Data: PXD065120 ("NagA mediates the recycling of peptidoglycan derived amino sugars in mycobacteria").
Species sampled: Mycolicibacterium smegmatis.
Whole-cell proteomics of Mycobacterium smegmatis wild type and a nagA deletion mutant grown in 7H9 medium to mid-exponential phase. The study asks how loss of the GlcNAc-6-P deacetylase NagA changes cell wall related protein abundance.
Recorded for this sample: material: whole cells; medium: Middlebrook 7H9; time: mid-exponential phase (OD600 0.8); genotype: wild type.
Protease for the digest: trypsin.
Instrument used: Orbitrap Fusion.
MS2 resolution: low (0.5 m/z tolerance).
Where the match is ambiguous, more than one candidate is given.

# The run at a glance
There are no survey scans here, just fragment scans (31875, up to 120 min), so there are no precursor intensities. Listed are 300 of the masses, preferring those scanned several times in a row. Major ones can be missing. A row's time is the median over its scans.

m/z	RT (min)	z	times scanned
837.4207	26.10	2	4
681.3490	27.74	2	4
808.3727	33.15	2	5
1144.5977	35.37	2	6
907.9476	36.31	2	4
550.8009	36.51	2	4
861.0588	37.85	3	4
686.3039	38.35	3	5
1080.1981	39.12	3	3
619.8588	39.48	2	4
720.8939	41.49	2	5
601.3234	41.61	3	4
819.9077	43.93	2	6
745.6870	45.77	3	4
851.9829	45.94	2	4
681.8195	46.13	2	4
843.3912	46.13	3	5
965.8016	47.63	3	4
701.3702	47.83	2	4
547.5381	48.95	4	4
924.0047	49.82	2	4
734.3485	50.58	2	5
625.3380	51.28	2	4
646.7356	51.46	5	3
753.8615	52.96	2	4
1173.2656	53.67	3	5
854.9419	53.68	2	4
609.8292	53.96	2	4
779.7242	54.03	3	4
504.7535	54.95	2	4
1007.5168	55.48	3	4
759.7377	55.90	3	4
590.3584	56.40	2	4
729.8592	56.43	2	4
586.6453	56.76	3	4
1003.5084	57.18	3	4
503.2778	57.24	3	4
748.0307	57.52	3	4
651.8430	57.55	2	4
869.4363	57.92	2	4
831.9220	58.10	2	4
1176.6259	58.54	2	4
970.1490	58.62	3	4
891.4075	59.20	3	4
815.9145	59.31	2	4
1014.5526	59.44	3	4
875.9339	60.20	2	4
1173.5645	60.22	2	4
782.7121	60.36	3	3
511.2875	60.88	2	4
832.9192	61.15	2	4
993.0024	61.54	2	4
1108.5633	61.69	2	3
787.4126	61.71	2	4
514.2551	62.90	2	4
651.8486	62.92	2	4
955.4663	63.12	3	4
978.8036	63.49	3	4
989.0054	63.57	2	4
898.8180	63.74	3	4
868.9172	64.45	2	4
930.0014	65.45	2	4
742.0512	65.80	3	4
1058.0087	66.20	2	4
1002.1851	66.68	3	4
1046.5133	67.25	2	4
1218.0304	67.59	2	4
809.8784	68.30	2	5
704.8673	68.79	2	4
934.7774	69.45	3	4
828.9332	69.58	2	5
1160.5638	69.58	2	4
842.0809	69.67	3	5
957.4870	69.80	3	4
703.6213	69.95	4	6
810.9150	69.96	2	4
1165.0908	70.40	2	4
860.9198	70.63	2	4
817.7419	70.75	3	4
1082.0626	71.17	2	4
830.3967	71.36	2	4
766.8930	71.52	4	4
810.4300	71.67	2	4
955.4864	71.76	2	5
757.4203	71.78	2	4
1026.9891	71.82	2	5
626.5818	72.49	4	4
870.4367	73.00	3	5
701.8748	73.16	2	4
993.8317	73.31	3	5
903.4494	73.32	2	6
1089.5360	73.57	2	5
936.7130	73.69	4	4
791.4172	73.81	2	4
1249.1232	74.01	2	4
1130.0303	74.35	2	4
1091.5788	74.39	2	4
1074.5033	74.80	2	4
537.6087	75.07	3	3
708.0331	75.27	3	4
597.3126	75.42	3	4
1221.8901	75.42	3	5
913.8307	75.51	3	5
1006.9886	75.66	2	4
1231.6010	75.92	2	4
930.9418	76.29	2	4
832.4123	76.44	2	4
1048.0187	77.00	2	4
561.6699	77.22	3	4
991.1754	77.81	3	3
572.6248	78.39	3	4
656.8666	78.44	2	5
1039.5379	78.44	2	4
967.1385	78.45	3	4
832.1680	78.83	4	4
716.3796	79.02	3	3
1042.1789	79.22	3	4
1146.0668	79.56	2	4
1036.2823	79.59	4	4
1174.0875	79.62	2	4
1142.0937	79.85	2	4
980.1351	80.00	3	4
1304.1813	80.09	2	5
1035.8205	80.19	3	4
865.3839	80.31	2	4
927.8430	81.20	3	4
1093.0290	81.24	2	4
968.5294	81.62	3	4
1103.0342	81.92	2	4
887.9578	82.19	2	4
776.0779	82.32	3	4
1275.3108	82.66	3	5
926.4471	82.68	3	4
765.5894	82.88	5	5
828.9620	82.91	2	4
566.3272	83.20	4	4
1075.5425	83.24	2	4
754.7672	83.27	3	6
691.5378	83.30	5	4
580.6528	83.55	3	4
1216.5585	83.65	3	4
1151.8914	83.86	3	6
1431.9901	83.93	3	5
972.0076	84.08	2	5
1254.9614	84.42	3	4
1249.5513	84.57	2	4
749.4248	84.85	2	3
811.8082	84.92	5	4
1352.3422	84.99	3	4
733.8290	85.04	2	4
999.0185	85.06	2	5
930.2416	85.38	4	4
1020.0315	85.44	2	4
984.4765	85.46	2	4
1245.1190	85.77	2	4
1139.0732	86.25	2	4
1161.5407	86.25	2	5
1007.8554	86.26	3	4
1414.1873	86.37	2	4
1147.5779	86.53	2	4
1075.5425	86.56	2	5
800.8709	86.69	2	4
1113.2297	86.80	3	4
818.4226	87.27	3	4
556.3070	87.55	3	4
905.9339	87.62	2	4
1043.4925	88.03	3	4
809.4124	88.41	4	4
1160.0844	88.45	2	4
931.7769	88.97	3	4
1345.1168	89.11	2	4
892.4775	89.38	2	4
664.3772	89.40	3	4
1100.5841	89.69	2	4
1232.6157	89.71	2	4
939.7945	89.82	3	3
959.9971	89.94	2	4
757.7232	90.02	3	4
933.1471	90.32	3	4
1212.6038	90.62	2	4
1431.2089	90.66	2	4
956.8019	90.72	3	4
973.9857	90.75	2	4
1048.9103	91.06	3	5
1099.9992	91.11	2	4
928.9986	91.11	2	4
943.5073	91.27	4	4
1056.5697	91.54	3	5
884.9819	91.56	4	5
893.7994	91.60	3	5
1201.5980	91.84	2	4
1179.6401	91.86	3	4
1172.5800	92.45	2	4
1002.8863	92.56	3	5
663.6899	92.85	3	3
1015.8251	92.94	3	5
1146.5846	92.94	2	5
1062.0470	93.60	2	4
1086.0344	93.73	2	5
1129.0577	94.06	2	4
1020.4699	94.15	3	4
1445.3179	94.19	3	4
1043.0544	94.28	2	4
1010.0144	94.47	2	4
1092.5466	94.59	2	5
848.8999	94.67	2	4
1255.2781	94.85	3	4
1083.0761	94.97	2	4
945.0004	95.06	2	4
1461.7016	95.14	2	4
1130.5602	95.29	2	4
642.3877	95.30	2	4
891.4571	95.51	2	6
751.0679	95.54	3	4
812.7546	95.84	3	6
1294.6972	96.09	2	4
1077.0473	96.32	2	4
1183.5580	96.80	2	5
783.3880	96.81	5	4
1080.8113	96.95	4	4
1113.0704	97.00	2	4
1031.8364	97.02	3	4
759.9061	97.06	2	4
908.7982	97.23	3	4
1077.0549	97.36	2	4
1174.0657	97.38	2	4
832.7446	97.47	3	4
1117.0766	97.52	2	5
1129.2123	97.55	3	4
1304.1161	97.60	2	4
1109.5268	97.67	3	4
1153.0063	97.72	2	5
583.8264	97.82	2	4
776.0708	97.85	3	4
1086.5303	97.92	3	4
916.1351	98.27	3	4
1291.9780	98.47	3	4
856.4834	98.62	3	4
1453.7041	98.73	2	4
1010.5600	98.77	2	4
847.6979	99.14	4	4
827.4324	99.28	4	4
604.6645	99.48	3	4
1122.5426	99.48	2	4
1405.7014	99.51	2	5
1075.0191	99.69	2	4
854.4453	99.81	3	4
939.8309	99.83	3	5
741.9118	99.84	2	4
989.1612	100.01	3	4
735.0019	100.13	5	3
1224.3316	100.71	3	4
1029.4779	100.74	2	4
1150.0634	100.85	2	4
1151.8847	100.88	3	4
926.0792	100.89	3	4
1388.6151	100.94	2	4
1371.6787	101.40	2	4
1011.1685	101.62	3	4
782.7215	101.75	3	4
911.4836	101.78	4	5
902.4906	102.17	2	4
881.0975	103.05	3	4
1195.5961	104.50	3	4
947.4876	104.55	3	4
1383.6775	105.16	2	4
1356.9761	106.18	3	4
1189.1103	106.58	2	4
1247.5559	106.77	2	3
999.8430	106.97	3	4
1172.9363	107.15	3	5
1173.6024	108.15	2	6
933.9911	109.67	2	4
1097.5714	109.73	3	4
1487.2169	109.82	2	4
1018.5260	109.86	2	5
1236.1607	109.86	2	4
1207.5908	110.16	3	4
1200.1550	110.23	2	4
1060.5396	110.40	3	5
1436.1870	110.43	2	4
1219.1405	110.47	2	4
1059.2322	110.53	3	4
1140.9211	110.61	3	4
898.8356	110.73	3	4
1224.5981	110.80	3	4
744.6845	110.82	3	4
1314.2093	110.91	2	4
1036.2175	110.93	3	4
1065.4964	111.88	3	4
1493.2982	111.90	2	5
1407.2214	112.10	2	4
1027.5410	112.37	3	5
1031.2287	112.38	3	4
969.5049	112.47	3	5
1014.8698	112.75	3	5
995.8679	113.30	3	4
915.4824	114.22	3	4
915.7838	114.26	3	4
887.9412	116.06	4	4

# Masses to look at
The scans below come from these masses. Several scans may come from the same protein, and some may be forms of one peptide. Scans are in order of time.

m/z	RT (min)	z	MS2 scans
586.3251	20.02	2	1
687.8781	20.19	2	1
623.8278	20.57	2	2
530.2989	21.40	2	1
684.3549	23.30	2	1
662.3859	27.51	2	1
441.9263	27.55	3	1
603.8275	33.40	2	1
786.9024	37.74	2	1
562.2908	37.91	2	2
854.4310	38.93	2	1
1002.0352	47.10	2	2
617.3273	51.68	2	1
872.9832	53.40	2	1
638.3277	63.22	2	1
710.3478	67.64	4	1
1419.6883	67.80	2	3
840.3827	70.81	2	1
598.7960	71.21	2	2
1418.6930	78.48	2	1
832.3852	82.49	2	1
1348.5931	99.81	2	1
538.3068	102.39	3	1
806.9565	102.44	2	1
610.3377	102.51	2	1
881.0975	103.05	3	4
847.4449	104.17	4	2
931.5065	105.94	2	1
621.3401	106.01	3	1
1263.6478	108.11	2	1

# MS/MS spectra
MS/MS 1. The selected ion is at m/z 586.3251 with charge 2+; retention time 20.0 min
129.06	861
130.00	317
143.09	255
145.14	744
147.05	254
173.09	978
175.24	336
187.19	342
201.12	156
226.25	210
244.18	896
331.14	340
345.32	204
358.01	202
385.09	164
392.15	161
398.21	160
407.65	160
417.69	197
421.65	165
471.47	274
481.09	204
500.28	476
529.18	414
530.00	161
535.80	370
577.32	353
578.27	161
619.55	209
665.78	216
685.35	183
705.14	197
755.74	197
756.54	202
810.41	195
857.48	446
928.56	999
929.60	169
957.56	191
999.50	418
Ranked matches: {"TAATAVRGEAPK": 0.99}
Source protein: FeS assembly ATPase SufC (sufC, A0QX01)
Matched peaks:
129.06	861	y1-H2O
130.00	317	unknown
143.09	255	unknown
145.14	744	a2
147.05	254	y1
173.09	978	b2
175.24	336	unknown
187.19	342	unknown
201.12	156	unknown
226.25	210	y2-H2O or b3-H2O
244.18	896	y2 or b3
331.14	340	unknown
345.32	204	b4
358.01	202	unknown
385.09	164	unknown
392.15	161	unknown
398.21	160	b5-H2O
407.65	160	unknown
417.69	197	unknown
421.65	165	unknown
471.47	274	unknown
481.09	204	unknown
500.28	476	y10++
529.18	414	unknown
530.00	161	unknown
535.80	370	y11++
577.32	353	prec-H2O++
578.27	161	unknown
619.55	209	unknown
665.78	216	unknown
685.35	183	unknown
705.14	197	unknown
755.74	197	unknown
756.54	202	y7
810.41	195	y8-NH3
857.48	446	b9
928.56	999	y9
929.60	169	y9 13C
957.56	191	unknown
999.50	418	y10

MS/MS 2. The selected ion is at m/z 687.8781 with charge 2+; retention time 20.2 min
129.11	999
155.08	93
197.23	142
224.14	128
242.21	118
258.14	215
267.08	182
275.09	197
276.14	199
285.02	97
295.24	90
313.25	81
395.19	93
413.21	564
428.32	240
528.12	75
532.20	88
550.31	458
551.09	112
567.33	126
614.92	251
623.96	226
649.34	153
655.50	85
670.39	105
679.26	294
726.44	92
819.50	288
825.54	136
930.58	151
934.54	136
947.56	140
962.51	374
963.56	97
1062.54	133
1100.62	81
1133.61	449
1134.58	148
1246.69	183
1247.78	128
Ranked matches: {"KLADQGLVHHEK": 0.99}
Source protein: Manganese transport regulator (sirR, I7G0F8)
Matched peaks:
129.11	999	y1-H2O
155.08	93	unknown
197.23	142	unknown
224.14	128	b2-H2O
242.21	118	b2
258.14	215	y2-H2O
267.08	182	unknown
275.09	197	unknown
276.14	199	y2
285.02	97	unknown
295.24	90	b3-H2O
313.25	81	b3
395.19	93	y3-H2O
413.21	564	y3
428.32	240	b4
528.12	75	unknown
532.20	88	y4-H2O or y9++
550.31	458	y4
551.09	112	unknown
567.33	126	y10++
614.92	251	b11++ or y11-H2O++
623.96	226	y11++
649.34	153	y5
655.50	85	unknown
670.39	105	unknown
679.26	294	unknown
726.44	92	b7
819.50	288	y7
825.54	136	b8
930.58	151	y8-NH3
934.54	136	a9
947.56	140	y8
962.51	374	b9
963.56	97	b9 13C
1062.54	133	y9
1100.62	81	unknown
1133.61	449	y10
1134.58	148	y10 13C
1246.69	183	y11
1247.78	128	y11 13C

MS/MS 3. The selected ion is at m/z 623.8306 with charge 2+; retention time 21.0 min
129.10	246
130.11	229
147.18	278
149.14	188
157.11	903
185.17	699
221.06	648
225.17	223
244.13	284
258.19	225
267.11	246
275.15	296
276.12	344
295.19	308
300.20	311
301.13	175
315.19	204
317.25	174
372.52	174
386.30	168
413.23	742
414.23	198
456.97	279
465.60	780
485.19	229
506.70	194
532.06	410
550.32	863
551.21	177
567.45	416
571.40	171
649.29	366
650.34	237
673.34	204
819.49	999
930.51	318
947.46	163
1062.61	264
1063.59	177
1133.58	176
Against scan 2, the neutral mass is about 128.10 Da lighter. The peaks in common include that scan's y3, y4, y5, y7, y8, y9, y10 and y10++. Moved by the same mass: that scan's b3 to 185.17 (b2 here), b4 to 300.20 (b3 here).
Ranked matches: {"LADQGLVHHEK": 0.99}
Source protein: Manganese transport regulator (sirR, I7G0F8)
Matched peaks:
129.10	246	y1-H2O
130.11	229	unknown
147.18	278	y1
149.14	188	unknown
157.11	903	a2
185.17	699	b2
221.06	648	unknown
225.17	223	unknown
244.13	284	unknown
258.19	225	y2-H2O
267.11	246	unknown
275.15	296	unknown
276.12	344	y2
295.19	308	unknown
300.20	311	b3
301.13	175	unknown
315.19	204	unknown
317.25	174	unknown
372.52	174	unknown
386.30	168	unknown
413.23	742	y3
414.23	198	y3 13C
456.97	279	unknown
465.60	780	unknown
485.19	229	b5
506.70	194	unknown
532.06	410	y9++
550.32	863	y4
551.21	177	y4 13C
567.45	416	y10++
571.40	171	unknown
649.29	366	y5
650.34	237	unknown
673.34	204	unknown
819.49	999	y7
930.51	318	y8-NH3
947.46	163	y8
1062.61	264	y9
1063.59	177	y9 13C
1133.58	176	y10

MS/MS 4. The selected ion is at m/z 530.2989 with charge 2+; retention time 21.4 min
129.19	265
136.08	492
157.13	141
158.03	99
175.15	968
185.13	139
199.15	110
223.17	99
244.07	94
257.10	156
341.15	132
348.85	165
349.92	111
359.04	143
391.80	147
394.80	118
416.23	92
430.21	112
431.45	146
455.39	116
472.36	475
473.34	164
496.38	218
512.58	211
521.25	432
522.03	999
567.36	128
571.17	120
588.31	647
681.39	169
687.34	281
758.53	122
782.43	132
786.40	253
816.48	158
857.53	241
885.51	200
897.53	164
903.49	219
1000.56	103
Ranked matches: {"RSTAGDVVVR": 0.99}
Source protein: Ribose transport ATP-binding protein RbsA (MSMEG_3602, A0QYB7)
Matched peaks:
129.19	265	a1
136.08	492	unknown
157.13	141	y1-H2O
158.03	99	unknown
175.15	968	y1
185.13	139	unknown
199.15	110	unknown
223.17	99	unknown
244.07	94	b2
257.10	156	y2-NH3
341.15	132	unknown
348.85	165	unknown
349.92	111	unknown
359.04	143	unknown
391.80	147	unknown
394.80	118	unknown
416.23	92	b4
430.21	112	unknown
431.45	146	unknown
455.39	116	y4-NH3 or b5-H2O
472.36	475	y4
473.34	164	unknown
496.38	218	unknown
512.58	211	unknown
521.25	432	prec-H2O++
522.03	999	unknown
567.36	128	unknown
571.17	120	unknown
588.31	647	b6
681.39	169	unknown
687.34	281	b7
758.53	122	unknown
782.43	132	unknown
786.40	253	b8
816.48	158	y8
857.53	241	a9
885.51	200	b9
897.53	164	unknown
903.49	219	y9
1000.56	103	unknown

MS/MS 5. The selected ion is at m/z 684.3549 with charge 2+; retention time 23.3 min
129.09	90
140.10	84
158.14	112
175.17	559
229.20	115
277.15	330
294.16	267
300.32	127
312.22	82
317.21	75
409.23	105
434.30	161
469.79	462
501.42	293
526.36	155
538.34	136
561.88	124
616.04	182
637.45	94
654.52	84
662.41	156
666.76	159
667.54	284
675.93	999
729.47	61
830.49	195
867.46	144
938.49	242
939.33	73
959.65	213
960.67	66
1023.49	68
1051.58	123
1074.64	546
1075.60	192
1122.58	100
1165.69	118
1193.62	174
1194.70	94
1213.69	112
Ranked matches: {"HRDETVEAIAAR": 0.99}
Source protein: Acyl-acyl-carrier protein desaturase DesA2 (desA2, I7GF12)
Matched peaks:
129.09	90	unknown
140.10	84	unknown
158.14	112	y1-NH3
175.17	559	y1
229.20	115	y2-NH3
277.15	330	b2-NH3
294.16	267	b2
300.32	127	y3-NH3
312.22	82	unknown
317.21	75	y3
409.23	105	b3
434.30	161	b7++
469.79	462	b8++
501.42	293	y5
526.36	155	b9++
538.34	136	b4
561.88	124	b10++
616.04	182	y11++
637.45	94	unknown
654.52	84	unknown
662.41	156	unknown
666.76	159	unknown
667.54	284	unknown
675.93	999	unknown
729.47	61	y7
830.49	195	y8
867.46	144	b7
938.49	242	b8
939.33	73	b8 13C
959.65	213	y9
960.67	66	y9 13C
1023.49	68	a9
1051.58	123	b9
1074.64	546	y10
1075.60	192	y10 13C
1122.58	100	b10
1165.69	118	a11
1193.62	174	b11
1194.70	94	b11 13C
1213.69	112	y11-NH3

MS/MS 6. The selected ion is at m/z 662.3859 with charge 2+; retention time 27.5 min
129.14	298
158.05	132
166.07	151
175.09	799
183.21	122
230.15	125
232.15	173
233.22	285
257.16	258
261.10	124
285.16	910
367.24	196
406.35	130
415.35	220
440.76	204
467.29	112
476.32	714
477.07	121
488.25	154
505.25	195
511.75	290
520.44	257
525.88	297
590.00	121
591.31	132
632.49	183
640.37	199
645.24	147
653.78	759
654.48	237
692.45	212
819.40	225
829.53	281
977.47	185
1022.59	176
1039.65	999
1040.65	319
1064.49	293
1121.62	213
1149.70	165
Ranked matches: {"AGRPIHTFAVVR": 0.99}
Source protein: Siderophore-interacting protein (MSMEI_2452, I7FBN4)
Matched peaks:
129.14	298	b2
158.05	132	y1-NH3
166.07	151	unknown
175.09	799	y1
183.21	122	unknown
230.15	125	unknown
232.15	173	unknown
233.22	285	unknown
257.16	258	a3 or y2-NH3
261.10	124	unknown
285.16	910	b3
367.24	196	b7++
406.35	130	unknown
415.35	220	y7++
440.76	204	b8++
467.29	112	a5 or b9-H2O++
476.32	714	b9++
477.07	121	unknown
488.25	154	unknown
505.25	195	unknown
511.75	290	unknown
520.44	257	y9++
525.88	297	b10++
590.00	121	unknown
591.31	132	y5
632.49	183	b6
640.37	199	unknown
645.24	147	unknown
653.78	759	prec-H2O++
654.48	237	unknown
692.45	212	y6
819.40	225	unknown
829.53	281	y7
977.47	185	unknown
1022.59	176	y9-NH3 or a10
1039.65	999	y9
1040.65	319	y9 13C
1064.49	293	unknown
1121.62	213	unknown
1149.70	165	b11

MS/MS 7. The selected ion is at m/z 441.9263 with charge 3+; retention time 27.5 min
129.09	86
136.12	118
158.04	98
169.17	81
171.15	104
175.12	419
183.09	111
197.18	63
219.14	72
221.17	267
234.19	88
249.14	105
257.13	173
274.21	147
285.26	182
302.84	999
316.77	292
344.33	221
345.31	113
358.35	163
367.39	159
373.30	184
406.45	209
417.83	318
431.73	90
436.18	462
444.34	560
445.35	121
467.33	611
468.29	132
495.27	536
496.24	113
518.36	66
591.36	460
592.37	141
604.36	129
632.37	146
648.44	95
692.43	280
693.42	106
Same neutral mass as scan 6, in a different charge state and at about the same time. Shared peaks include scan 6's b2, b3, b6, b7++, y1, y5 and y6.
Ranked matches: {"AGRPIHTFAVVR": 0.99}
Source protein: Siderophore-interacting protein (MSMEI_2452, I7FBN4)
Matched peaks:
129.09	86	b2
136.12	118	unknown
158.04	98	unknown
169.17	81	unknown
171.15	104	unknown
175.12	419	y1
183.09	111	unknown
197.18	63	unknown
219.14	72	unknown
221.17	267	unknown
234.19	88	unknown
249.14	105	unknown
257.13	173	y2-NH3 or a3
274.21	147	y2
285.26	182	b3
302.84	999	unknown
316.77	292	b6++
344.33	221	unknown
345.31	113	unknown
358.35	163	b7-H2O++
367.39	159	b7++
373.30	184	y3
406.45	209	unknown
417.83	318	unknown
431.73	90	b8-H2O++
436.18	462	prec-H2O+++
444.34	560	y4
445.35	121	y4 13C
467.33	611	b9-H2O++ or a5
468.29	132	unknown
495.27	536	b5
496.24	113	b5 13C
518.36	66	unknown
591.36	460	y5
592.37	141	y5 13C
604.36	129	unknown
632.37	146	b6
648.44	95	unknown
692.43	280	y6
693.42	106	y6 13C

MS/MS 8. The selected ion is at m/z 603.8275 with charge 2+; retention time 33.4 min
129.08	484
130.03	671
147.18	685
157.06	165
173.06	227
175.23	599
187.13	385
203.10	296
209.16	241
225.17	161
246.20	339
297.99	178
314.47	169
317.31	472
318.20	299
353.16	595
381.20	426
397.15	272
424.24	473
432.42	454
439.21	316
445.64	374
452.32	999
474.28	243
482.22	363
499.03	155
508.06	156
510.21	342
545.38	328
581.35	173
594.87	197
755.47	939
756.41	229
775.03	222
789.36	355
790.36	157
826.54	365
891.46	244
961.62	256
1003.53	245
Ranked matches: {"AGDHAPLIDAVK": 0.99}
Source protein: Siderophore-interacting protein (MSMEI_2452, I7FBN4)
Matched peaks:
129.08	484	b2
130.03	671	unknown
147.18	685	y1
157.06	165	unknown
173.06	227	unknown
175.23	599	unknown
187.13	385	unknown
203.10	296	unknown
209.16	241	unknown
225.17	161	unknown
246.20	339	y2
297.99	178	unknown
314.47	169	unknown
317.31	472	y3
318.20	299	unknown
353.16	595	unknown
381.20	426	b4
397.15	272	unknown
424.24	473	a5
432.42	454	y4
439.21	316	unknown
445.64	374	unknown
452.32	999	b5
474.28	243	unknown
482.22	363	y9++
499.03	155	unknown
508.06	156	unknown
510.21	342	unknown
545.38	328	y5
581.35	173	unknown
594.87	197	prec-H2O++
755.47	939	y7
756.41	229	y7 13C
775.03	222	unknown
789.36	355	unknown
790.36	157	unknown
826.54	365	y8
891.46	244	unknown
961.62	256	b10
1003.53	245	unknown

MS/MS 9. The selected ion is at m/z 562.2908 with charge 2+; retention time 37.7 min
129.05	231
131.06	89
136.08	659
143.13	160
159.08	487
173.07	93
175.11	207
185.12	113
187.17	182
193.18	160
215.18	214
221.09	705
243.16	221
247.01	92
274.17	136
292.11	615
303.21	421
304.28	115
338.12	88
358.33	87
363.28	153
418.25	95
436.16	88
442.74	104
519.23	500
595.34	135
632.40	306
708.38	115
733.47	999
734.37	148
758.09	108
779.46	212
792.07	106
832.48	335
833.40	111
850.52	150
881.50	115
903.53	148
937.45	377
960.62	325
Ranked matches: {"YGAVTLTDAGR": 0.99}
Source protein: Manganese transport regulator (sirR, I7G0F8)
Matched peaks:
129.05	231	unknown
131.06	89	unknown
136.08	659	unknown
143.13	160	unknown
159.08	487	unknown
173.07	93	unknown
175.11	207	y1
185.12	113	unknown
187.17	182	unknown
193.18	160	a2
215.18	214	y2-NH3
221.09	705	b2
243.16	221	unknown
247.01	92	unknown
274.17	136	b3-H2O
292.11	615	b3
303.21	421	y3
304.28	115	unknown
338.12	88	unknown
358.33	87	y7-H2O++
363.28	153	a4
418.25	95	y4
436.16	88	unknown
442.74	104	unknown
519.23	500	y5
595.34	135	unknown
632.40	306	y6
708.38	115	unknown
733.47	999	y7
734.37	148	y7 13C
758.09	108	unknown
779.46	212	unknown
792.07	106	unknown
832.48	335	y8
833.40	111	y8 13C
850.52	150	unknown
881.50	115	unknown
903.53	148	y9
937.45	377	unknown
960.62	325	y10

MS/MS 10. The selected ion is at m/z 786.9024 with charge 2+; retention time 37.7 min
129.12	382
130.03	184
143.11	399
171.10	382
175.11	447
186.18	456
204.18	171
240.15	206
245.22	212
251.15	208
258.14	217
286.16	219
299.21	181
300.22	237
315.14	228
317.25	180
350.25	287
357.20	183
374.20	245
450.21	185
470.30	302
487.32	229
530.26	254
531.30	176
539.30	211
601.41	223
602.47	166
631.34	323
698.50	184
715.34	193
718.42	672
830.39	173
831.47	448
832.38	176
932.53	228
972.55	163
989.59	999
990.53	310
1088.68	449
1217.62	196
Ranked matches: {"GLGQEVGTLSGGNQQK": 0.99}
Source protein: Ribose transport ATP-binding protein RbsA (MSMEG_3602, A0QYB7)
Matched peaks:
129.12	382	y1-H2O
130.03	184	unknown
143.11	399	a2
171.10	382	b2
175.11	447	unknown
186.18	456	unknown
204.18	171	unknown
240.15	206	unknown
245.22	212	unknown
251.15	208	unknown
258.14	217	y2-NH3
286.16	219	unknown
299.21	181	unknown
300.22	237	unknown
315.14	228	unknown
317.25	180	unknown
350.25	287	unknown
357.20	183	unknown
374.20	245	unknown
450.21	185	unknown
470.30	302	unknown
487.32	229	unknown
530.26	254	unknown
531.30	176	unknown
539.30	211	unknown
601.41	223	unknown
602.47	166	unknown
631.34	323	y6
698.50	184	unknown
715.34	193	unknown
718.42	672	y7
830.39	173	unknown
831.47	448	y8
832.38	176	y8 13C
932.53	228	y9
972.55	163	y10-NH3
989.59	999	y10
990.53	310	y10 13C
1088.68	449	y11
1217.62	196	y12

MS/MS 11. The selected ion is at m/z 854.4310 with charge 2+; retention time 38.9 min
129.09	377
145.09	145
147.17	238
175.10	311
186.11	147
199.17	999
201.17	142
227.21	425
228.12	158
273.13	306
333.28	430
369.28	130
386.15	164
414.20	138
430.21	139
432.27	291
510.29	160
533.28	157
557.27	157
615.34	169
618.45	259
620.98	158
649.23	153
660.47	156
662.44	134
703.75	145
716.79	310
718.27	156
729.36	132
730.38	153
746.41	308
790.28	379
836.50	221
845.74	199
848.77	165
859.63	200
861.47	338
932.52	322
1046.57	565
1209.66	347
Ranked matches: {"IISGQYNADQGEVSVK": 0.99}
Source protein: Ribose transport ATP-binding protein RbsA (MSMEG_3602, A0QYB7)
Matched peaks:
129.09	377	y1-H2O
145.09	145	unknown
147.17	238	y1
175.10	311	unknown
186.11	147	unknown
199.17	999	a2
201.17	142	unknown
227.21	425	b2
228.12	158	unknown
273.13	306	unknown
333.28	430	y3
369.28	130	unknown
386.15	164	unknown
414.20	138	unknown
430.21	139	unknown
432.27	291	y4
510.29	160	unknown
533.28	157	unknown
557.27	157	unknown
615.34	169	unknown
618.45	259	y6
620.98	158	unknown
649.23	153	unknown
660.47	156	y12-H2O++
662.44	134	b6
703.75	145	unknown
716.79	310	unknown
718.27	156	unknown
729.36	132	y7-NH3
730.38	153	unknown
746.41	308	y7
790.28	379	unknown
836.50	221	unknown
845.74	199	prec-H2O++
848.77	165	unknown
859.63	200	unknown
861.47	338	y8
932.52	322	y9
1046.57	565	y10
1209.66	347	y11

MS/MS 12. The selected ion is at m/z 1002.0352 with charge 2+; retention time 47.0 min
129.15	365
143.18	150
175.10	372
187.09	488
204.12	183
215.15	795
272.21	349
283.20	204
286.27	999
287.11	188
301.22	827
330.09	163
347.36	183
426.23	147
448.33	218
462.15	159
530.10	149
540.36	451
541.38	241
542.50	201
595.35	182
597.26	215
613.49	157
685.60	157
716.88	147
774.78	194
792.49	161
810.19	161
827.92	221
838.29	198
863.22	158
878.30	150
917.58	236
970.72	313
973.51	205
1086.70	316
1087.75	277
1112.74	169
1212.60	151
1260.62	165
Ranked matches: {"TIAVTGSIATDHLM[Oxidation]KFPGK": 0.99}
Source protein: Adenosine kinase (MSMEG_4270, A0R059)
Matched peaks:
129.15	365	y1-H2O
143.18	150	unknown
175.10	372	unknown
187.09	488	a2
204.12	183	y2
215.15	795	b2
272.21	349	unknown
283.20	204	y3-H2O
286.27	999	b3
287.11	188	unknown
301.22	827	y3
330.09	163	unknown
347.36	183	unknown
426.23	147	unknown
448.33	218	y4
462.15	159	unknown
530.10	149	unknown
540.36	451	unknown
541.38	241	unknown
542.50	201	unknown
595.35	182	y10++
597.26	215	unknown
613.49	157	unknown
685.60	157	unknown
716.88	147	unknown
774.78	194	unknown
792.49	161	unknown
810.19	161	y15++
827.92	221	unknown
838.29	198	unknown
863.22	158	unknown
878.30	150	unknown
917.58	236	unknown
970.72	313	unknown
973.51	205	y8
1086.70	316	unknown
1087.75	277	unknown
1112.74	169	unknown
1212.60	151	unknown
1260.62	165	y11

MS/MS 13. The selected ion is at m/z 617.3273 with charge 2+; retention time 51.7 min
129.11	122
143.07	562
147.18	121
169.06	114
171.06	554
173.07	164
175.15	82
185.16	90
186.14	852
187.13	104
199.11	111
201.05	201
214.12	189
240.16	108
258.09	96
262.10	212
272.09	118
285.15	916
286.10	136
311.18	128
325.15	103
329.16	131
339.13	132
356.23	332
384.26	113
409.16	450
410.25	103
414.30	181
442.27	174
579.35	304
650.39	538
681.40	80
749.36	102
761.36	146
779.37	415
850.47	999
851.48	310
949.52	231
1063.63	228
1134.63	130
Ranked matches: {"VANVAEAGIFDK": 0.99}
Source protein: Acyl-acyl-carrier protein desaturase DesA2 (desA2, I7GF12)
Matched peaks:
129.11	122	y1-H2O
143.07	562	a2
147.18	121	y1
169.06	114	unknown
171.06	554	b2
173.07	164	unknown
175.15	82	unknown
185.16	90	unknown
186.14	852	unknown
187.13	104	unknown
199.11	111	unknown
201.05	201	unknown
214.12	189	unknown
240.16	108	unknown
258.09	96	unknown
262.10	212	y2
272.09	118	unknown
285.15	916	b3
286.10	136	unknown
311.18	128	unknown
325.15	103	unknown
329.16	131	unknown
339.13	132	unknown
356.23	332	a4
384.26	113	b4
409.16	450	y3
410.25	103	y3 13C
414.30	181	unknown
442.27	174	unknown
579.35	304	y5
650.39	538	y6
681.40	80	unknown
749.36	102	unknown
761.36	146	y7-H2O
779.37	415	y7
850.47	999	y8
851.48	310	y8 13C
949.52	231	y9
1063.63	228	y10
1134.63	130	y11

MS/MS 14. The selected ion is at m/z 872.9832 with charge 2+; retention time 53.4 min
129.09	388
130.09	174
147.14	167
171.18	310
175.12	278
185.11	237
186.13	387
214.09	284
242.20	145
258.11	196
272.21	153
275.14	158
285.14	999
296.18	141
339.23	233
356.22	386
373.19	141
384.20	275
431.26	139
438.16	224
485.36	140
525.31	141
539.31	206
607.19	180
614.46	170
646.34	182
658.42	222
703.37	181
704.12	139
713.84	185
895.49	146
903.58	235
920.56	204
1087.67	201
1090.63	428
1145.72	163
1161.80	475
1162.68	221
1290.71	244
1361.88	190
Relative to scan 13, this peptide measures about 511.31 Da heavier. The peaks in common include that scan's b2, b3, b4 and y1. Shifted by that mass: that scan's y3 to 920.56 (y8 here), y5 to 1090.63 (y10 here), y6 to 1161.80 (y11 here), y7 to 1290.71 (y12 here), y8 to 1361.88 (y13 here).
Ranked matches: {"VANVAEAGIFDKAALQK": 0.99}
Source protein: Acyl-acyl-carrier protein desaturase DesA2 (desA2, I7GF12)
Matched peaks:
129.09	388	y1-H2O
130.09	174	unknown
147.14	167	y1
171.18	310	b2
175.12	278	unknown
185.11	237	unknown
186.13	387	unknown
214.09	284	unknown
242.20	145	unknown
258.11	196	y2-NH3
272.21	153	unknown
275.14	158	y2
285.14	999	b3
296.18	141	unknown
339.23	233	unknown
356.22	386	a4
373.19	141	unknown
384.20	275	b4
431.26	139	unknown
438.16	224	b5-NH3
485.36	140	unknown
525.31	141	unknown
539.31	206	unknown
607.19	180	unknown
614.46	170	unknown
646.34	182	y12++
658.42	222	y6
703.37	181	unknown
704.12	139	unknown
713.84	185	unknown
895.49	146	unknown
903.58	235	y8-NH3
920.56	204	y8
1087.67	201	b11
1090.63	428	y10
1145.72	163	unknown
1161.80	475	y11
1162.68	221	y11 13C
1290.71	244	y12
1361.88	190	y13

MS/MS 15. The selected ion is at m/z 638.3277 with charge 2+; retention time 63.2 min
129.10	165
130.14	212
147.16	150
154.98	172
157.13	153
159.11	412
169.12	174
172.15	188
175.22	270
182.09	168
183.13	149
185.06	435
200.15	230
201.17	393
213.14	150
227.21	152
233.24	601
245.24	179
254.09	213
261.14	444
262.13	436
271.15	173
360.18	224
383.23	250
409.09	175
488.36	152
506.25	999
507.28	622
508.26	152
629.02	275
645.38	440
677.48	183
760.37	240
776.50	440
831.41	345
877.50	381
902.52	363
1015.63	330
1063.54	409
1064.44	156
Ranked matches: {"VIWTAQEWSR": 0.99}
Source protein: Manganese transport regulator (sirR, I7G0F8)
Matched peaks:
129.10	165	unknown
130.14	212	unknown
147.16	150	unknown
154.98	172	unknown
157.13	153	y1-H2O
159.11	412	imm(W)
169.12	174	unknown
172.15	188	unknown
175.22	270	y1
182.09	168	unknown
183.13	149	unknown
185.06	435	unknown
200.15	230	unknown
201.17	393	unknown
213.14	150	b2
227.21	152	unknown
233.24	601	unknown
245.24	179	y2-NH3
254.09	213	unknown
261.14	444	unknown
262.13	436	unknown
271.15	173	unknown
360.18	224	unknown
383.23	250	unknown
409.09	175	unknown
488.36	152	unknown
506.25	999	unknown
507.28	622	unknown
508.26	152	unknown
629.02	275	unknown
645.38	440	unknown
677.48	183	unknown
760.37	240	unknown
776.50	440	y6
831.41	345	unknown
877.50	381	y7
902.52	363	unknown
1015.63	330	unknown
1063.54	409	y8
1064.44	156	y8 13C

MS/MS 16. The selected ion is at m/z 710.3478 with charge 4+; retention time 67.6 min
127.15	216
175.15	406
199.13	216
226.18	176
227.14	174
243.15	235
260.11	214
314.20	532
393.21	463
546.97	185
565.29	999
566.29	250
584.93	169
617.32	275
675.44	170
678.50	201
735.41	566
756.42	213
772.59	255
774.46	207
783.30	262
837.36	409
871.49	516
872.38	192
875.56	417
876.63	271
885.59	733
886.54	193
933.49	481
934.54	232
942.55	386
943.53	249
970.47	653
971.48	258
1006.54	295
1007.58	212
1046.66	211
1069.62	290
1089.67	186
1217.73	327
Ranked matches: {"DGTFVHVDVVPETHKEDPTGIGDAFR": 0.90}
Source protein: Adenosine kinase (MSMEG_4270, A0R059)
Matched peaks:
127.15	216	unknown
175.15	406	y1
199.13	216	unknown
226.18	176	unknown
227.14	174	unknown
243.15	235	unknown
260.11	214	unknown
314.20	532	unknown
393.21	463	y3
546.97	185	unknown
565.29	999	y5
566.29	250	y5 13C
584.93	169	unknown
617.32	275	unknown
675.44	170	unknown
678.50	201	y6
735.41	566	y7
756.42	213	b7
772.59	255	y14++
774.46	207	unknown
783.30	262	unknown
837.36	409	y15++
871.49	516	b8
872.38	192	b8 13C
875.56	417	unknown
876.63	271	unknown
885.59	733	y16++
886.54	193	unknown
933.49	481	y9
934.54	232	y9 13C
942.55	386	unknown
943.53	249	unknown
970.47	653	b9
971.48	258	b9 13C
1006.54	295	unknown
1007.58	212	unknown
1046.66	211	unknown
1069.62	290	b10
1089.67	186	unknown
1217.73	327	unknown

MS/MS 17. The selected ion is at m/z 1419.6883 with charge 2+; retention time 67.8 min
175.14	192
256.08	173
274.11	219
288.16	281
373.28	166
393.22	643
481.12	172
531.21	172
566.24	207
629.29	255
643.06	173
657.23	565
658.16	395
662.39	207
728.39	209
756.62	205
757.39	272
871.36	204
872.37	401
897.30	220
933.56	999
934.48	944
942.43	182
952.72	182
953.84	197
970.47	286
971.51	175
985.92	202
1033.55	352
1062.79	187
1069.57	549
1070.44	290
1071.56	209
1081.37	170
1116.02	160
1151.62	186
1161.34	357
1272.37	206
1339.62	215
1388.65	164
Same neutral mass as scan 16, in a different charge state and at about the same time. The peaks in common include scan 16's b8, b9, b10, y1, y3 and y9.
Ranked matches: {"DGTFVHVDVVPETHKEDPTGIGDAFR": 0.90}
Source protein: Adenosine kinase (MSMEG_4270, A0R059)
Matched peaks:
175.14	192	y1
256.08	173	b3-H2O
274.11	219	b3
288.16	281	unknown
373.28	166	unknown
393.22	643	y3
481.12	172	unknown
531.21	172	unknown
566.24	207	unknown
629.29	255	a6
643.06	173	unknown
657.23	565	b6
658.16	395	unknown
662.39	207	unknown
728.39	209	a7
756.62	205	unknown
757.39	272	unknown
871.36	204	b8
872.37	401	unknown
897.30	220	unknown
933.56	999	y9
934.48	944	unknown
942.43	182	a9
952.72	182	unknown
953.84	197	unknown
970.47	286	b9
971.51	175	b9 13C
985.92	202	unknown
1033.55	352	unknown
1062.79	187	unknown
1069.57	549	b10
1070.44	290	b10 13C
1071.56	209	unknown
1081.37	170	unknown
1116.02	160	unknown
1151.62	186	unknown
1161.34	357	unknown
1272.37	206	unknown
1339.62	215	unknown
1388.65	164	unknown

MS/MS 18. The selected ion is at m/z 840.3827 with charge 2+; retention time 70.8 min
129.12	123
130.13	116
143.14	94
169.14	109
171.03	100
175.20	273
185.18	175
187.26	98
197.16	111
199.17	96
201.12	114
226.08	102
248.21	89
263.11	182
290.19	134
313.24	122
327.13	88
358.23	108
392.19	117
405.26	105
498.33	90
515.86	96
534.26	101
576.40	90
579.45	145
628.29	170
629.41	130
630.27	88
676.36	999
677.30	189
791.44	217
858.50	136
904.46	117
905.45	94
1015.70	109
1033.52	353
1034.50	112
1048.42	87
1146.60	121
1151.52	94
Ranked matches: {"AAM[Oxidation]DELEIDPAFGER": 0.99}
Source protein: FeS assembly ATPase SufC (sufC, A0QX01)
Matched peaks:
129.12	123	unknown
130.13	116	unknown
143.14	94	b2
169.14	109	unknown
171.03	100	unknown
175.20	273	y1
185.18	175	unknown
187.26	98	unknown
197.16	111	unknown
199.17	96	unknown
201.12	114	unknown
226.08	102	unknown
248.21	89	unknown
263.11	182	unknown
290.19	134	b3
313.24	122	unknown
327.13	88	unknown
358.23	108	unknown
392.19	117	unknown
405.26	105	b4
498.33	90	unknown
515.86	96	unknown
534.26	101	b5
576.40	90	unknown
579.45	145	y5
628.29	170	unknown
629.41	130	unknown
630.27	88	unknown
676.36	999	y6
677.30	189	y6 13C
791.44	217	y7
858.50	136	unknown
904.46	117	y8
905.45	94	unknown
1015.70	109	unknown
1033.52	353	y9
1034.50	112	y9 13C
1048.42	87	unknown
1146.60	121	y10
1151.52	94	unknown

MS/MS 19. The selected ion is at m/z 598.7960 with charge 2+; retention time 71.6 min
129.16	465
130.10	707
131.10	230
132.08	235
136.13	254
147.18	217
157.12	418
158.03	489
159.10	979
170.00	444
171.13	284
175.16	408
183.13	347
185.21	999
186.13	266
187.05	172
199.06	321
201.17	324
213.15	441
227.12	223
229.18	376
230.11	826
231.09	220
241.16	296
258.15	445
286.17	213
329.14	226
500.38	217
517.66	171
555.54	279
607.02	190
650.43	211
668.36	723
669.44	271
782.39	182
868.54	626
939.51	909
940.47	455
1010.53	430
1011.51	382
Ranked matches: {"WAASISGYWR": 0.99}
Source protein: Siderophore-interacting protein (MSMEI_2452, I7FBN4)
Matched peaks:
129.16	465	unknown
130.10	707	unknown
131.10	230	unknown
132.08	235	unknown
136.13	254	imm(Y)
147.18	217	unknown
157.12	418	y1-H2O
158.03	489	unknown
159.10	979	unknown
170.00	444	unknown
171.13	284	unknown
175.16	408	y1
183.13	347	unknown
185.21	999	unknown
186.13	266	unknown
187.05	172	unknown
199.06	321	unknown
201.17	324	unknown
213.15	441	unknown
227.12	223	unknown
229.18	376	unknown
230.11	826	a2
231.09	220	unknown
241.16	296	b2-NH3
258.15	445	b2
286.17	213	unknown
329.14	226	b3
500.38	217	unknown
517.66	171	unknown
555.54	279	unknown
607.02	190	unknown
650.43	211	y5-H2O
668.36	723	y5
669.44	271	y5 13C
782.39	182	unknown
868.54	626	y7
939.51	909	y8
940.47	455	y8 13C
1010.53	430	y9
1011.51	382	unknown

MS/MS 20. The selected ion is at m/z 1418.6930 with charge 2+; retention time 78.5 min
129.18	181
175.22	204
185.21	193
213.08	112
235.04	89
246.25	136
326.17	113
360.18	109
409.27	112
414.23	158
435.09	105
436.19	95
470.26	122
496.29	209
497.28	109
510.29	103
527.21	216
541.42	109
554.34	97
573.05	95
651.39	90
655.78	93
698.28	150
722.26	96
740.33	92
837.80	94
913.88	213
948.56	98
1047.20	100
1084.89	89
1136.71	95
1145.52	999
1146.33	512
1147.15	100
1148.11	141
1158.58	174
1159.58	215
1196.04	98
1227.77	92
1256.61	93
Ranked matches: {"LVLGGNNAGSGTGFGTFKPSEFSDSYVK": 0.90}
Source protein: Siderophore-interacting protein (MSMEI_2452, I7FBN4)
Matched peaks:
129.18	181	y1-H2O
175.22	204	unknown
185.21	193	a2
213.08	112	b2
235.04	89	unknown
246.25	136	y2
326.17	113	b3
360.18	109	unknown
409.27	112	y3
414.23	158	unknown
435.09	105	unknown
436.19	95	unknown
470.26	122	unknown
496.29	209	y4
497.28	109	unknown
510.29	103	unknown
527.21	216	unknown
541.42	109	unknown
554.34	97	b6
573.05	95	unknown
651.39	90	b7-NH3
655.78	93	unknown
698.28	150	y6
722.26	96	b8-NH3
740.33	92	unknown
837.80	94	unknown
913.88	213	unknown
948.56	98	unknown
1047.20	100	unknown
1084.89	89	unknown
1136.71	95	unknown
1145.52	999	unknown
1146.33	512	unknown
1147.15	100	unknown
1148.11	141	unknown
1158.58	174	y10
1159.58	215	unknown
1196.04	98	unknown
1227.77	92	y24++ or b14-H2O
1256.61	93	unknown

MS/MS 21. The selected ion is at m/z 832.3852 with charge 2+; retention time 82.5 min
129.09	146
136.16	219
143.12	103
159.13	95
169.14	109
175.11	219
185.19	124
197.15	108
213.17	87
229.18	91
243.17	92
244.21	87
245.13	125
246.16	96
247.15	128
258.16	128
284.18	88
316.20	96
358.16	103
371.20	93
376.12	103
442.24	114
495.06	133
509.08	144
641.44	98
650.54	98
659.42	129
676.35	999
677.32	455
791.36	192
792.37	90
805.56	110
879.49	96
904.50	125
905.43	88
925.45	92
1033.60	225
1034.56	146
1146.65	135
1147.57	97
Compared with scan 18, this peptide measures about 15.99 Da lighter. Shared peaks include scan 18's b2, y1, y6, y7, y8, y9 and y10.
Ranked matches: {"AAMDELEIDPAFGER": 0.99}
Source protein: FeS assembly ATPase SufC (sufC, A0QX01)
Matched peaks:
129.09	146	unknown
136.16	219	unknown
143.12	103	b2
159.13	95	unknown
169.14	109	unknown
175.11	219	y1
185.19	124	unknown
197.15	108	unknown
213.17	87	unknown
229.18	91	unknown
243.17	92	unknown
244.21	87	unknown
245.13	125	unknown
246.16	96	unknown
247.15	128	unknown
258.16	128	unknown
284.18	88	unknown
316.20	96	unknown
358.16	103	unknown
371.20	93	b4-H2O
376.12	103	unknown
442.24	114	unknown
495.06	133	unknown
509.08	144	unknown
641.44	98	unknown
650.54	98	unknown
659.42	129	y6-NH3
676.35	999	y6
677.32	455	y6 13C
791.36	192	y7
792.37	90	y7 13C
805.56	110	unknown
879.49	96	unknown
904.50	125	y8
905.43	88	y8 13C
925.45	92	unknown
1033.60	225	y9
1034.56	146	y9 13C
1146.65	135	y10
1147.57	97	y10 13C

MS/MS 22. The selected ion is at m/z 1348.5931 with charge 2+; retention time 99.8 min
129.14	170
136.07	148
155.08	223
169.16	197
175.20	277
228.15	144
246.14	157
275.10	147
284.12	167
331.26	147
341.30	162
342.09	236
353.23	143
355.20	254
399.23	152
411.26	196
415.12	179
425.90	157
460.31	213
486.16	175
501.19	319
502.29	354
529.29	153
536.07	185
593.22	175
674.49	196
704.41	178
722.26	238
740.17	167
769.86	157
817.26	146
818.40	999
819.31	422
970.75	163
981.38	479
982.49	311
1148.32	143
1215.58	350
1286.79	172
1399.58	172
Ranked matches: {"FVC[Carbamidomethyl]TTDQDMAQIASFYPGAMSEAR": 0.90}
Source protein: Adenosine kinase (MSMEG_4270, A0R059)
Matched peaks:
129.14	170	unknown
136.07	148	imm(Y)
155.08	223	unknown
169.16	197	unknown
175.20	277	y1
228.15	144	y2-H2O
246.14	157	y2
275.10	147	unknown
284.12	167	unknown
331.26	147	unknown
341.30	162	unknown
342.09	236	unknown
353.23	143	unknown
355.20	254	unknown
399.23	152	unknown
411.26	196	unknown
415.12	179	unknown
425.90	157	unknown
460.31	213	unknown
486.16	175	unknown
501.19	319	unknown
502.29	354	unknown
529.29	153	unknown
536.07	185	unknown
593.22	175	y5
674.49	196	unknown
704.41	178	y7-NH3
722.26	238	unknown
740.17	167	unknown
769.86	157	unknown
817.26	146	unknown
818.40	999	y8
819.31	422	y8 13C
970.75	163	unknown
981.38	479	y9
982.49	311	y9 13C
1148.32	143	unknown
1215.58	350	y11
1286.79	172	y12
1399.58	172	y13

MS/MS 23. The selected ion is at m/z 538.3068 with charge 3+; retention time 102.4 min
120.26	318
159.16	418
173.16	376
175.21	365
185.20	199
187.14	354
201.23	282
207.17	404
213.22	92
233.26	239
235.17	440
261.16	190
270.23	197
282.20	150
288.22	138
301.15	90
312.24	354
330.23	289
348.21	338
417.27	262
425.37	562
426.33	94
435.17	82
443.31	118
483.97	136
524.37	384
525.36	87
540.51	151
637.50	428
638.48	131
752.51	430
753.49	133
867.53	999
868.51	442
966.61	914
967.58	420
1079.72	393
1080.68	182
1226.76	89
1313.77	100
Ranked matches: {"VSLSFLVDDLVIHR": 0.99}
Source protein: Adenosine kinase (MSMEG_4270, A0R059)
Matched peaks:
120.26	318	imm(F)
159.16	418	a2
173.16	376	unknown
175.21	365	y1
185.20	199	unknown
187.14	354	b2
201.23	282	unknown
207.17	404	unknown
213.22	92	y3++
233.26	239	unknown
235.17	440	unknown
261.16	190	unknown
270.23	197	unknown
282.20	150	b3-H2O
288.22	138	unknown
301.15	90	unknown
312.24	354	y2
330.23	289	unknown
348.21	338	unknown
417.27	262	unknown
425.37	562	y3
426.33	94	y3 13C
435.17	82	unknown
443.31	118	unknown
483.97	136	y8++
524.37	384	y4
525.36	87	y4 13C
540.51	151	y9++
637.50	428	y5
638.48	131	y5 13C
752.51	430	y6
753.49	133	y6 13C
867.53	999	y7
868.51	442	y7 13C
966.61	914	y8
967.58	420	y8 13C
1079.72	393	y9
1080.68	182	y9 13C
1226.76	89	y10
1313.77	100	y11

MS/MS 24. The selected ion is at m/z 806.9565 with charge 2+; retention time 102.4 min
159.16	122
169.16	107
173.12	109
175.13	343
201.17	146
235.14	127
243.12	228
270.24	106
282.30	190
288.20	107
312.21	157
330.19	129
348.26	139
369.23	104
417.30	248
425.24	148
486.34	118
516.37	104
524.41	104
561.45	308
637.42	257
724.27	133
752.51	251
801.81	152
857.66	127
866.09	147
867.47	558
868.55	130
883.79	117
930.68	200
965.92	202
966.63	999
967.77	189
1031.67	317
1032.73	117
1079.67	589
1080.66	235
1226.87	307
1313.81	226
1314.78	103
Same neutral mass as scan 23, in a different charge state and at about the same time. Recurring here: scan 23's y4, y5, y6, y7, y8, y9, y10 and y11.
Ranked matches: {"VSLSFLVDDLVIHR": 0.99}
Source protein: Adenosine kinase (MSMEG_4270, A0R059)
Matched peaks:
159.16	122	a2
169.16	107	b2-H2O
173.12	109	unknown
175.13	343	y1
201.17	146	unknown
235.14	127	unknown
243.12	228	unknown
270.24	106	unknown
282.30	190	b3-H2O
288.20	107	unknown
312.21	157	y2
330.19	129	unknown
348.26	139	unknown
369.23	104	b4-H2O
417.30	248	unknown
425.24	148	y3
486.34	118	unknown
516.37	104	b5-H2O
524.41	104	y4
561.45	308	unknown
637.42	257	y5
724.27	133	unknown
752.51	251	y6
801.81	152	unknown
857.66	127	unknown
866.09	147	unknown
867.47	558	y7
868.55	130	y7 13C
883.79	117	unknown
930.68	200	unknown
965.92	202	unknown
966.63	999	y8
967.77	189	y8 13C
1031.67	317	unknown
1032.73	117	unknown
1079.67	589	y9
1080.66	235	y9 13C
1226.87	307	y10
1313.81	226	y11
1314.78	103	y11 13C

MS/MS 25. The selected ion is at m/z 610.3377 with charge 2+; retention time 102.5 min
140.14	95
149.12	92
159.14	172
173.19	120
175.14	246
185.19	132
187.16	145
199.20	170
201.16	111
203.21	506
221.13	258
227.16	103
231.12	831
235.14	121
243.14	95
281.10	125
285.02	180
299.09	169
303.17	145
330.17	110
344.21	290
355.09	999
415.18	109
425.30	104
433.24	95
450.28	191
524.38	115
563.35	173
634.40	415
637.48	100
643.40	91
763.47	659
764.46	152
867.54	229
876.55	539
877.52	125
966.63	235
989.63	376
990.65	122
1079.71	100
Ranked matches: {"TELLEAIFGAR": 0.99}
Source protein: Ribose transport ATP-binding protein RbsA (MSMEG_3602, A0QYB7)
Matched peaks:
140.14	95	unknown
149.12	92	unknown
159.14	172	unknown
173.19	120	unknown
175.14	246	y1
185.19	132	unknown
187.16	145	unknown
199.20	170	unknown
201.16	111	unknown
203.21	506	a2
221.13	258	unknown
227.16	103	unknown
231.12	831	b2
235.14	121	unknown
243.14	95	unknown
281.10	125	unknown
285.02	180	unknown
299.09	169	unknown
303.17	145	y3
330.17	110	unknown
344.21	290	b3
355.09	999	unknown
415.18	109	unknown
425.30	104	unknown
433.24	95	y4-NH3
450.28	191	y4
524.38	115	unknown
563.35	173	y5
634.40	415	y6
637.48	100	unknown
643.40	91	unknown
763.47	659	y7
764.46	152	y7 13C
867.54	229	unknown
876.55	539	y8
877.52	125	y8 13C
966.63	235	unknown
989.63	376	y9
990.65	122	y9 13C
1079.71	100	unknown

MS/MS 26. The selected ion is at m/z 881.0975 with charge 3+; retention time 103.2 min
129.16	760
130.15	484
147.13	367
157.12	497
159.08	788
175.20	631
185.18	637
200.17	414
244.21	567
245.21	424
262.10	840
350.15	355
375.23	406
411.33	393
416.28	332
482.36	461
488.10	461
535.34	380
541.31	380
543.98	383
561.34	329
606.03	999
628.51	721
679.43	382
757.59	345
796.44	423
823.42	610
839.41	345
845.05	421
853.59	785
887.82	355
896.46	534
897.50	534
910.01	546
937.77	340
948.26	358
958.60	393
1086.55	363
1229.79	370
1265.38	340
Ranked matches: {"IATDEERHEEFFSNLVSYVLDK": 0.98}
Source protein: Acyl-acyl-carrier protein desaturase DesA2 (desA2, I7GF12)
Matched peaks:
129.16	760	y1-H2O
130.15	484	unknown
147.13	367	y1
157.12	497	a2
159.08	788	unknown
175.20	631	unknown
185.18	637	b2
200.17	414	unknown
244.21	567	unknown
245.21	424	unknown
262.10	840	y2
350.15	355	unknown
375.23	406	y3
411.33	393	unknown
416.28	332	unknown
482.36	461	unknown
488.10	461	unknown
535.34	380	unknown
541.31	380	b9++
543.98	383	unknown
561.34	329	unknown
606.03	999	b10++
628.51	721	unknown
679.43	382	b11++
757.59	345	unknown
796.44	423	b13++
823.42	610	y7
839.41	345	unknown
845.05	421	unknown
853.59	785	b14++
887.82	355	unknown
896.46	534	unknown
897.50	534	unknown
910.01	546	b15++
937.77	340	unknown
948.26	358	unknown
958.60	393	unknown
1086.55	363	unknown
1229.79	370	unknown
1265.38	340	unknown

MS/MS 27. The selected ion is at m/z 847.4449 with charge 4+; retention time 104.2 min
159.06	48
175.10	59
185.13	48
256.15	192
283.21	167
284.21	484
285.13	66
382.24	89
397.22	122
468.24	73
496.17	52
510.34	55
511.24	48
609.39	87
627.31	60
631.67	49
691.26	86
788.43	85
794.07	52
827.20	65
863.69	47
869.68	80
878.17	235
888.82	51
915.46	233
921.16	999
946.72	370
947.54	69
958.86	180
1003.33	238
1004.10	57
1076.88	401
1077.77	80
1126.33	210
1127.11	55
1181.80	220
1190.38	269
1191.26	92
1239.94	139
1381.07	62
Ranked matches: {"ETPWLPGQVQVFIHGEAQAVMHNLRPYIR": 0.90}
Source protein: Siderophore-interacting protein (MSMEI_2452, I7FBN4)
Matched peaks:
159.06	48	imm(W)
175.10	59	y1
185.13	48	unknown
256.15	192	unknown
283.21	167	unknown
284.21	484	unknown
285.13	66	unknown
382.24	89	unknown
397.22	122	unknown
468.24	73	unknown
496.17	52	b4-H2O
510.34	55	unknown
511.24	48	unknown
609.39	87	b5-H2O
627.31	60	b5
631.67	49	y16+++
691.26	86	unknown
788.43	85	unknown
794.07	52	y20+++
827.20	65	unknown
863.69	47	unknown
869.68	80	unknown
878.17	235	y15++
888.82	51	y23+++
915.46	233	unknown
921.16	999	y24+++
946.72	370	y16++
947.54	69	unknown
958.86	180	y25+++
1003.33	238	y17++
1004.10	57	unknown
1076.88	401	y18++
1077.77	80	unknown
1126.33	210	y19++
1127.11	55	unknown
1181.80	220	unknown
1190.38	269	y20++
1191.26	92	unknown
1239.94	139	y21++
1381.07	62	y24++

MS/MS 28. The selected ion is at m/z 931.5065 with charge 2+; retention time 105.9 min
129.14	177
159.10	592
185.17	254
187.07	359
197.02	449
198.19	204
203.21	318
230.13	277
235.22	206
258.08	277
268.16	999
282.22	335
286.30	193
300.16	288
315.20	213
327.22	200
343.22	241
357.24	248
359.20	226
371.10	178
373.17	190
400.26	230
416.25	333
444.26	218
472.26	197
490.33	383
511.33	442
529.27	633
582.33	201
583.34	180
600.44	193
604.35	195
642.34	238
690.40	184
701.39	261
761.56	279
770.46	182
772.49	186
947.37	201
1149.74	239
Ranked matches: {"ITAWGLAGEASLKDFVLA": 0.90}
Source protein: Acyl-acyl-carrier protein desaturase DesA2 (desA2, I7GF12)
Matched peaks:
129.14	177	unknown
159.10	592	imm(W)
185.17	254	y2-H2O
187.07	359	a2
197.02	449	b2-H2O
198.19	204	unknown
203.21	318	y2
230.13	277	unknown
235.22	206	unknown
258.08	277	a3
268.16	999	b3-H2O
282.22	335	unknown
286.30	193	b3
300.16	288	unknown
315.20	213	unknown
327.22	200	unknown
343.22	241	unknown
357.24	248	unknown
359.20	226	unknown
371.10	178	unknown
373.17	190	unknown
400.26	230	unknown
416.25	333	unknown
444.26	218	a4
472.26	197	b4
490.33	383	unknown
511.33	442	b5-H2O
529.27	633	b5
582.33	201	unknown
583.34	180	unknown
600.44	193	unknown
604.35	195	unknown
642.34	238	b6
690.40	184	unknown
701.39	261	unknown
761.56	279	unknown
770.46	182	b8
772.49	186	unknown
947.37	201	unknown
1149.74	239	y11

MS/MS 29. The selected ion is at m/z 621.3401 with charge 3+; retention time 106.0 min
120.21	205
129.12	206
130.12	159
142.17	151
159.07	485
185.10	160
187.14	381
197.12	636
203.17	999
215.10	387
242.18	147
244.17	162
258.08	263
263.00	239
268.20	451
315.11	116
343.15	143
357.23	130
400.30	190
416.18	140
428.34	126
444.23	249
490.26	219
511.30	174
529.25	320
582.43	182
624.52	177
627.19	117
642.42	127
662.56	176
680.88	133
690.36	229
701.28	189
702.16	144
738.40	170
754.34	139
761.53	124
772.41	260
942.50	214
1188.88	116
Ranked matches: {"ITAWGLAGEASLKDFVLA": 0.60, "other": 0.40}
Source protein: Acyl-acyl-carrier protein desaturase DesA2 (desA2, I7GF12), if the peptide is right
Matched peaks:
120.21	205	imm(F)
129.12	206	unknown
130.12	159	unknown
142.17	151	unknown
159.07	485	imm(W)
185.10	160	y2-H2O
187.14	381	a2
197.12	636	b2-H2O
203.17	999	y2
215.10	387	b2
242.18	147	unknown
244.17	162	unknown
258.08	263	a3
263.00	239	unknown
268.20	451	b3-H2O
315.11	116	unknown
343.15	143	unknown
357.23	130	b7++
400.30	190	unknown
416.18	140	unknown
428.34	126	unknown
444.23	249	a4
490.26	219	unknown
511.30	174	b5-H2O
529.25	320	b5 or b11++
582.43	182	unknown
624.52	177	unknown
627.19	117	unknown
642.42	127	b6
662.56	176	unknown
680.88	133	unknown
690.36	229	unknown
701.28	189	unknown
702.16	144	unknown
738.40	170	unknown
754.34	139	unknown
761.53	124	unknown
772.41	260	unknown
942.50	214	unknown
1188.88	116	unknown

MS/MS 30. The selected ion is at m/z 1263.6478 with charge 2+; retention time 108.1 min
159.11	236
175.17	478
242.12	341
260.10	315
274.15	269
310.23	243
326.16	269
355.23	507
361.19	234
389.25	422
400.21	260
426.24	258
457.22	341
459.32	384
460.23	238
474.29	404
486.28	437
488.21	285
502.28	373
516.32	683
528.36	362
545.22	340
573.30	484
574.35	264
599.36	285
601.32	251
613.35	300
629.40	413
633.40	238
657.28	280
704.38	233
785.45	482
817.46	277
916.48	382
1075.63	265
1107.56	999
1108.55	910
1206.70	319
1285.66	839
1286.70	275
Ranked matches: {"AGLFLAMQYPVEVPGVSMSNFLR": 0.90}
Source protein: FeS assembly ATPase SufC (sufC, A0QX01)
Matched peaks:
159.11	236	unknown
175.17	478	y1
242.12	341	b3
260.10	315	unknown
274.15	269	unknown
310.23	243	unknown
326.16	269	unknown
355.23	507	unknown
361.19	234	a4
389.25	422	b4
400.21	260	unknown
426.24	258	unknown
457.22	341	unknown
459.32	384	unknown
460.23	238	unknown
474.29	404	a5
486.28	437	unknown
488.21	285	unknown
502.28	373	b5
516.32	683	unknown
528.36	362	unknown
545.22	340	unknown
573.30	484	b6
574.35	264	unknown
599.36	285	unknown
601.32	251	unknown
613.35	300	unknown
629.40	413	unknown
633.40	238	unknown
657.28	280	unknown
704.38	233	b7
785.45	482	unknown
817.46	277	unknown
916.48	382	unknown
1075.63	265	b10-NH3
1107.56	999	y10
1108.55	910	unknown
1206.70	319	y11
1285.66	839	unknown
1286.70	275	unknown

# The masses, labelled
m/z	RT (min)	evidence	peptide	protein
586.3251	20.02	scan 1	TAATAVRGEAPK	sufC
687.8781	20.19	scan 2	KLADQGLVHHEK	sirR
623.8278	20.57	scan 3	LADQGLVHHEK	sirR
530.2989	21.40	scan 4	RSTAGDVVVR	Ribose transport ATP-binding protein RbsA (A0QYB7)
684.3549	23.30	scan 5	HRDETVEAIAAR	desA2
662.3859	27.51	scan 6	AGRPIHTFAVVR	Siderophore-interacting protein (I7FBN4)
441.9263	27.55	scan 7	AGRPIHTFAVVR	Siderophore-interacting protein (I7FBN4)
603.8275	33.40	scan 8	AGDHAPLIDAVK	Siderophore-interacting protein (I7FBN4)
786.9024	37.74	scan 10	GLGQEVGTLSGGNQQK	Ribose transport ATP-binding protein RbsA (A0QYB7)
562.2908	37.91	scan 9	YGAVTLTDAGR	sirR
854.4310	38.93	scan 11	IISGQYNADQGEVSVK	Ribose transport ATP-binding protein RbsA (A0QYB7)
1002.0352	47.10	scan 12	TIAVTGSIATDHLM[Oxidation]KFPGK	Adenosine kinase (A0R059)
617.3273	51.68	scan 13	VANVAEAGIFDK	desA2
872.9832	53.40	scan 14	VANVAEAGIFDKAALQK	desA2
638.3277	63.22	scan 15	VIWTAQEWSR	sirR
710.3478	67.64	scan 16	DGTFVHVDVVPETHKEDPTGIGDAFR	Adenosine kinase (A0R059)
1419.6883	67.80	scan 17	DGTFVHVDVVPETHKEDPTGIGDAFR	Adenosine kinase (A0R059)
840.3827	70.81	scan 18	AAM[Oxidation]DELEIDPAFGER	sufC
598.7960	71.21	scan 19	WAASISGYWR	Siderophore-interacting protein (I7FBN4)
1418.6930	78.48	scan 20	LVLGGNNAGSGTGFGTFKPSEFSDSYVK	Siderophore-interacting protein (I7FBN4)
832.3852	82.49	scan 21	AAMDELEIDPAFGER	sufC
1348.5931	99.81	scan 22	FVC[Carbamidomethyl]TTDQDMAQIASFYPGAMSEAR	Adenosine kinase (A0R059)
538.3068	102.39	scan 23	VSLSFLVDDLVIHR	Adenosine kinase (A0R059)
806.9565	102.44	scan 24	VSLSFLVDDLVIHR	Adenosine kinase (A0R059)
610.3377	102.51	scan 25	TELLEAIFGAR	Ribose transport ATP-binding protein RbsA (A0QYB7)
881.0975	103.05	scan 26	IATDEERHEEFFSNLVSYVLDK	desA2
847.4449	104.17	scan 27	ETPWLPGQVQVFIHGEAQAVMHNLRPYIR	Siderophore-interacting protein (I7FBN4)
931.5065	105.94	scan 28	ITAWGLAGEASLKDFVLA	desA2
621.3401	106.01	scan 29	ITAWGLAGEASLKDFVLA (uncertain)	desA2, if the peptide is right
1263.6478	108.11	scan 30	AGLFLAMQYPVEVPGVSMSNFLR	sufC

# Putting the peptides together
- Scans 1, 18, 21 and 30: 3 peptides of FeS assembly ATPase SufC (sufC, A0QX01). These scans cover residues 86-120 and 130-144 of its 257 residues.
- Scans 2, 3, 9 and 15: 4 peptides of Manganese transport regulator (sirR, I7G0F8). These scans cover residues 20-29 and 54-76 of its 236 residues.
- Scans 4, 10, 11 and 25: 4 peptides of Ribose transport ATP-binding protein RbsA (MSMEG_3602, A0QYB7). These scans cover residues 51-66, 294-314 and 389-404 of its 512 residues.
- Scans 5, 13, 14, 26 and 28: 5 peptides of Acyl-acyl-carrier protein desaturase DesA2 (desA2, I7GF12). These scans cover residues 185-218, 236-252 and 258-275 of its 275 residues. Scan 29 may belong here too.
- Scans 6, 7, 8, 19, 20 and 27: 5 peptides of Siderophore-interacting protein (MSMEI_2452, I7FBN4). These scans cover residues 2-13, 24-51, 208-248 and 257-266 of its 290 residues.
- Scans 12, 16, 17, 22, 23 and 24: 4 peptides of Adenosine kinase (MSMEG_4270, A0R059). These scans cover residues 2-20, 33-46, 102-125 and 235-260 of its 325 residues.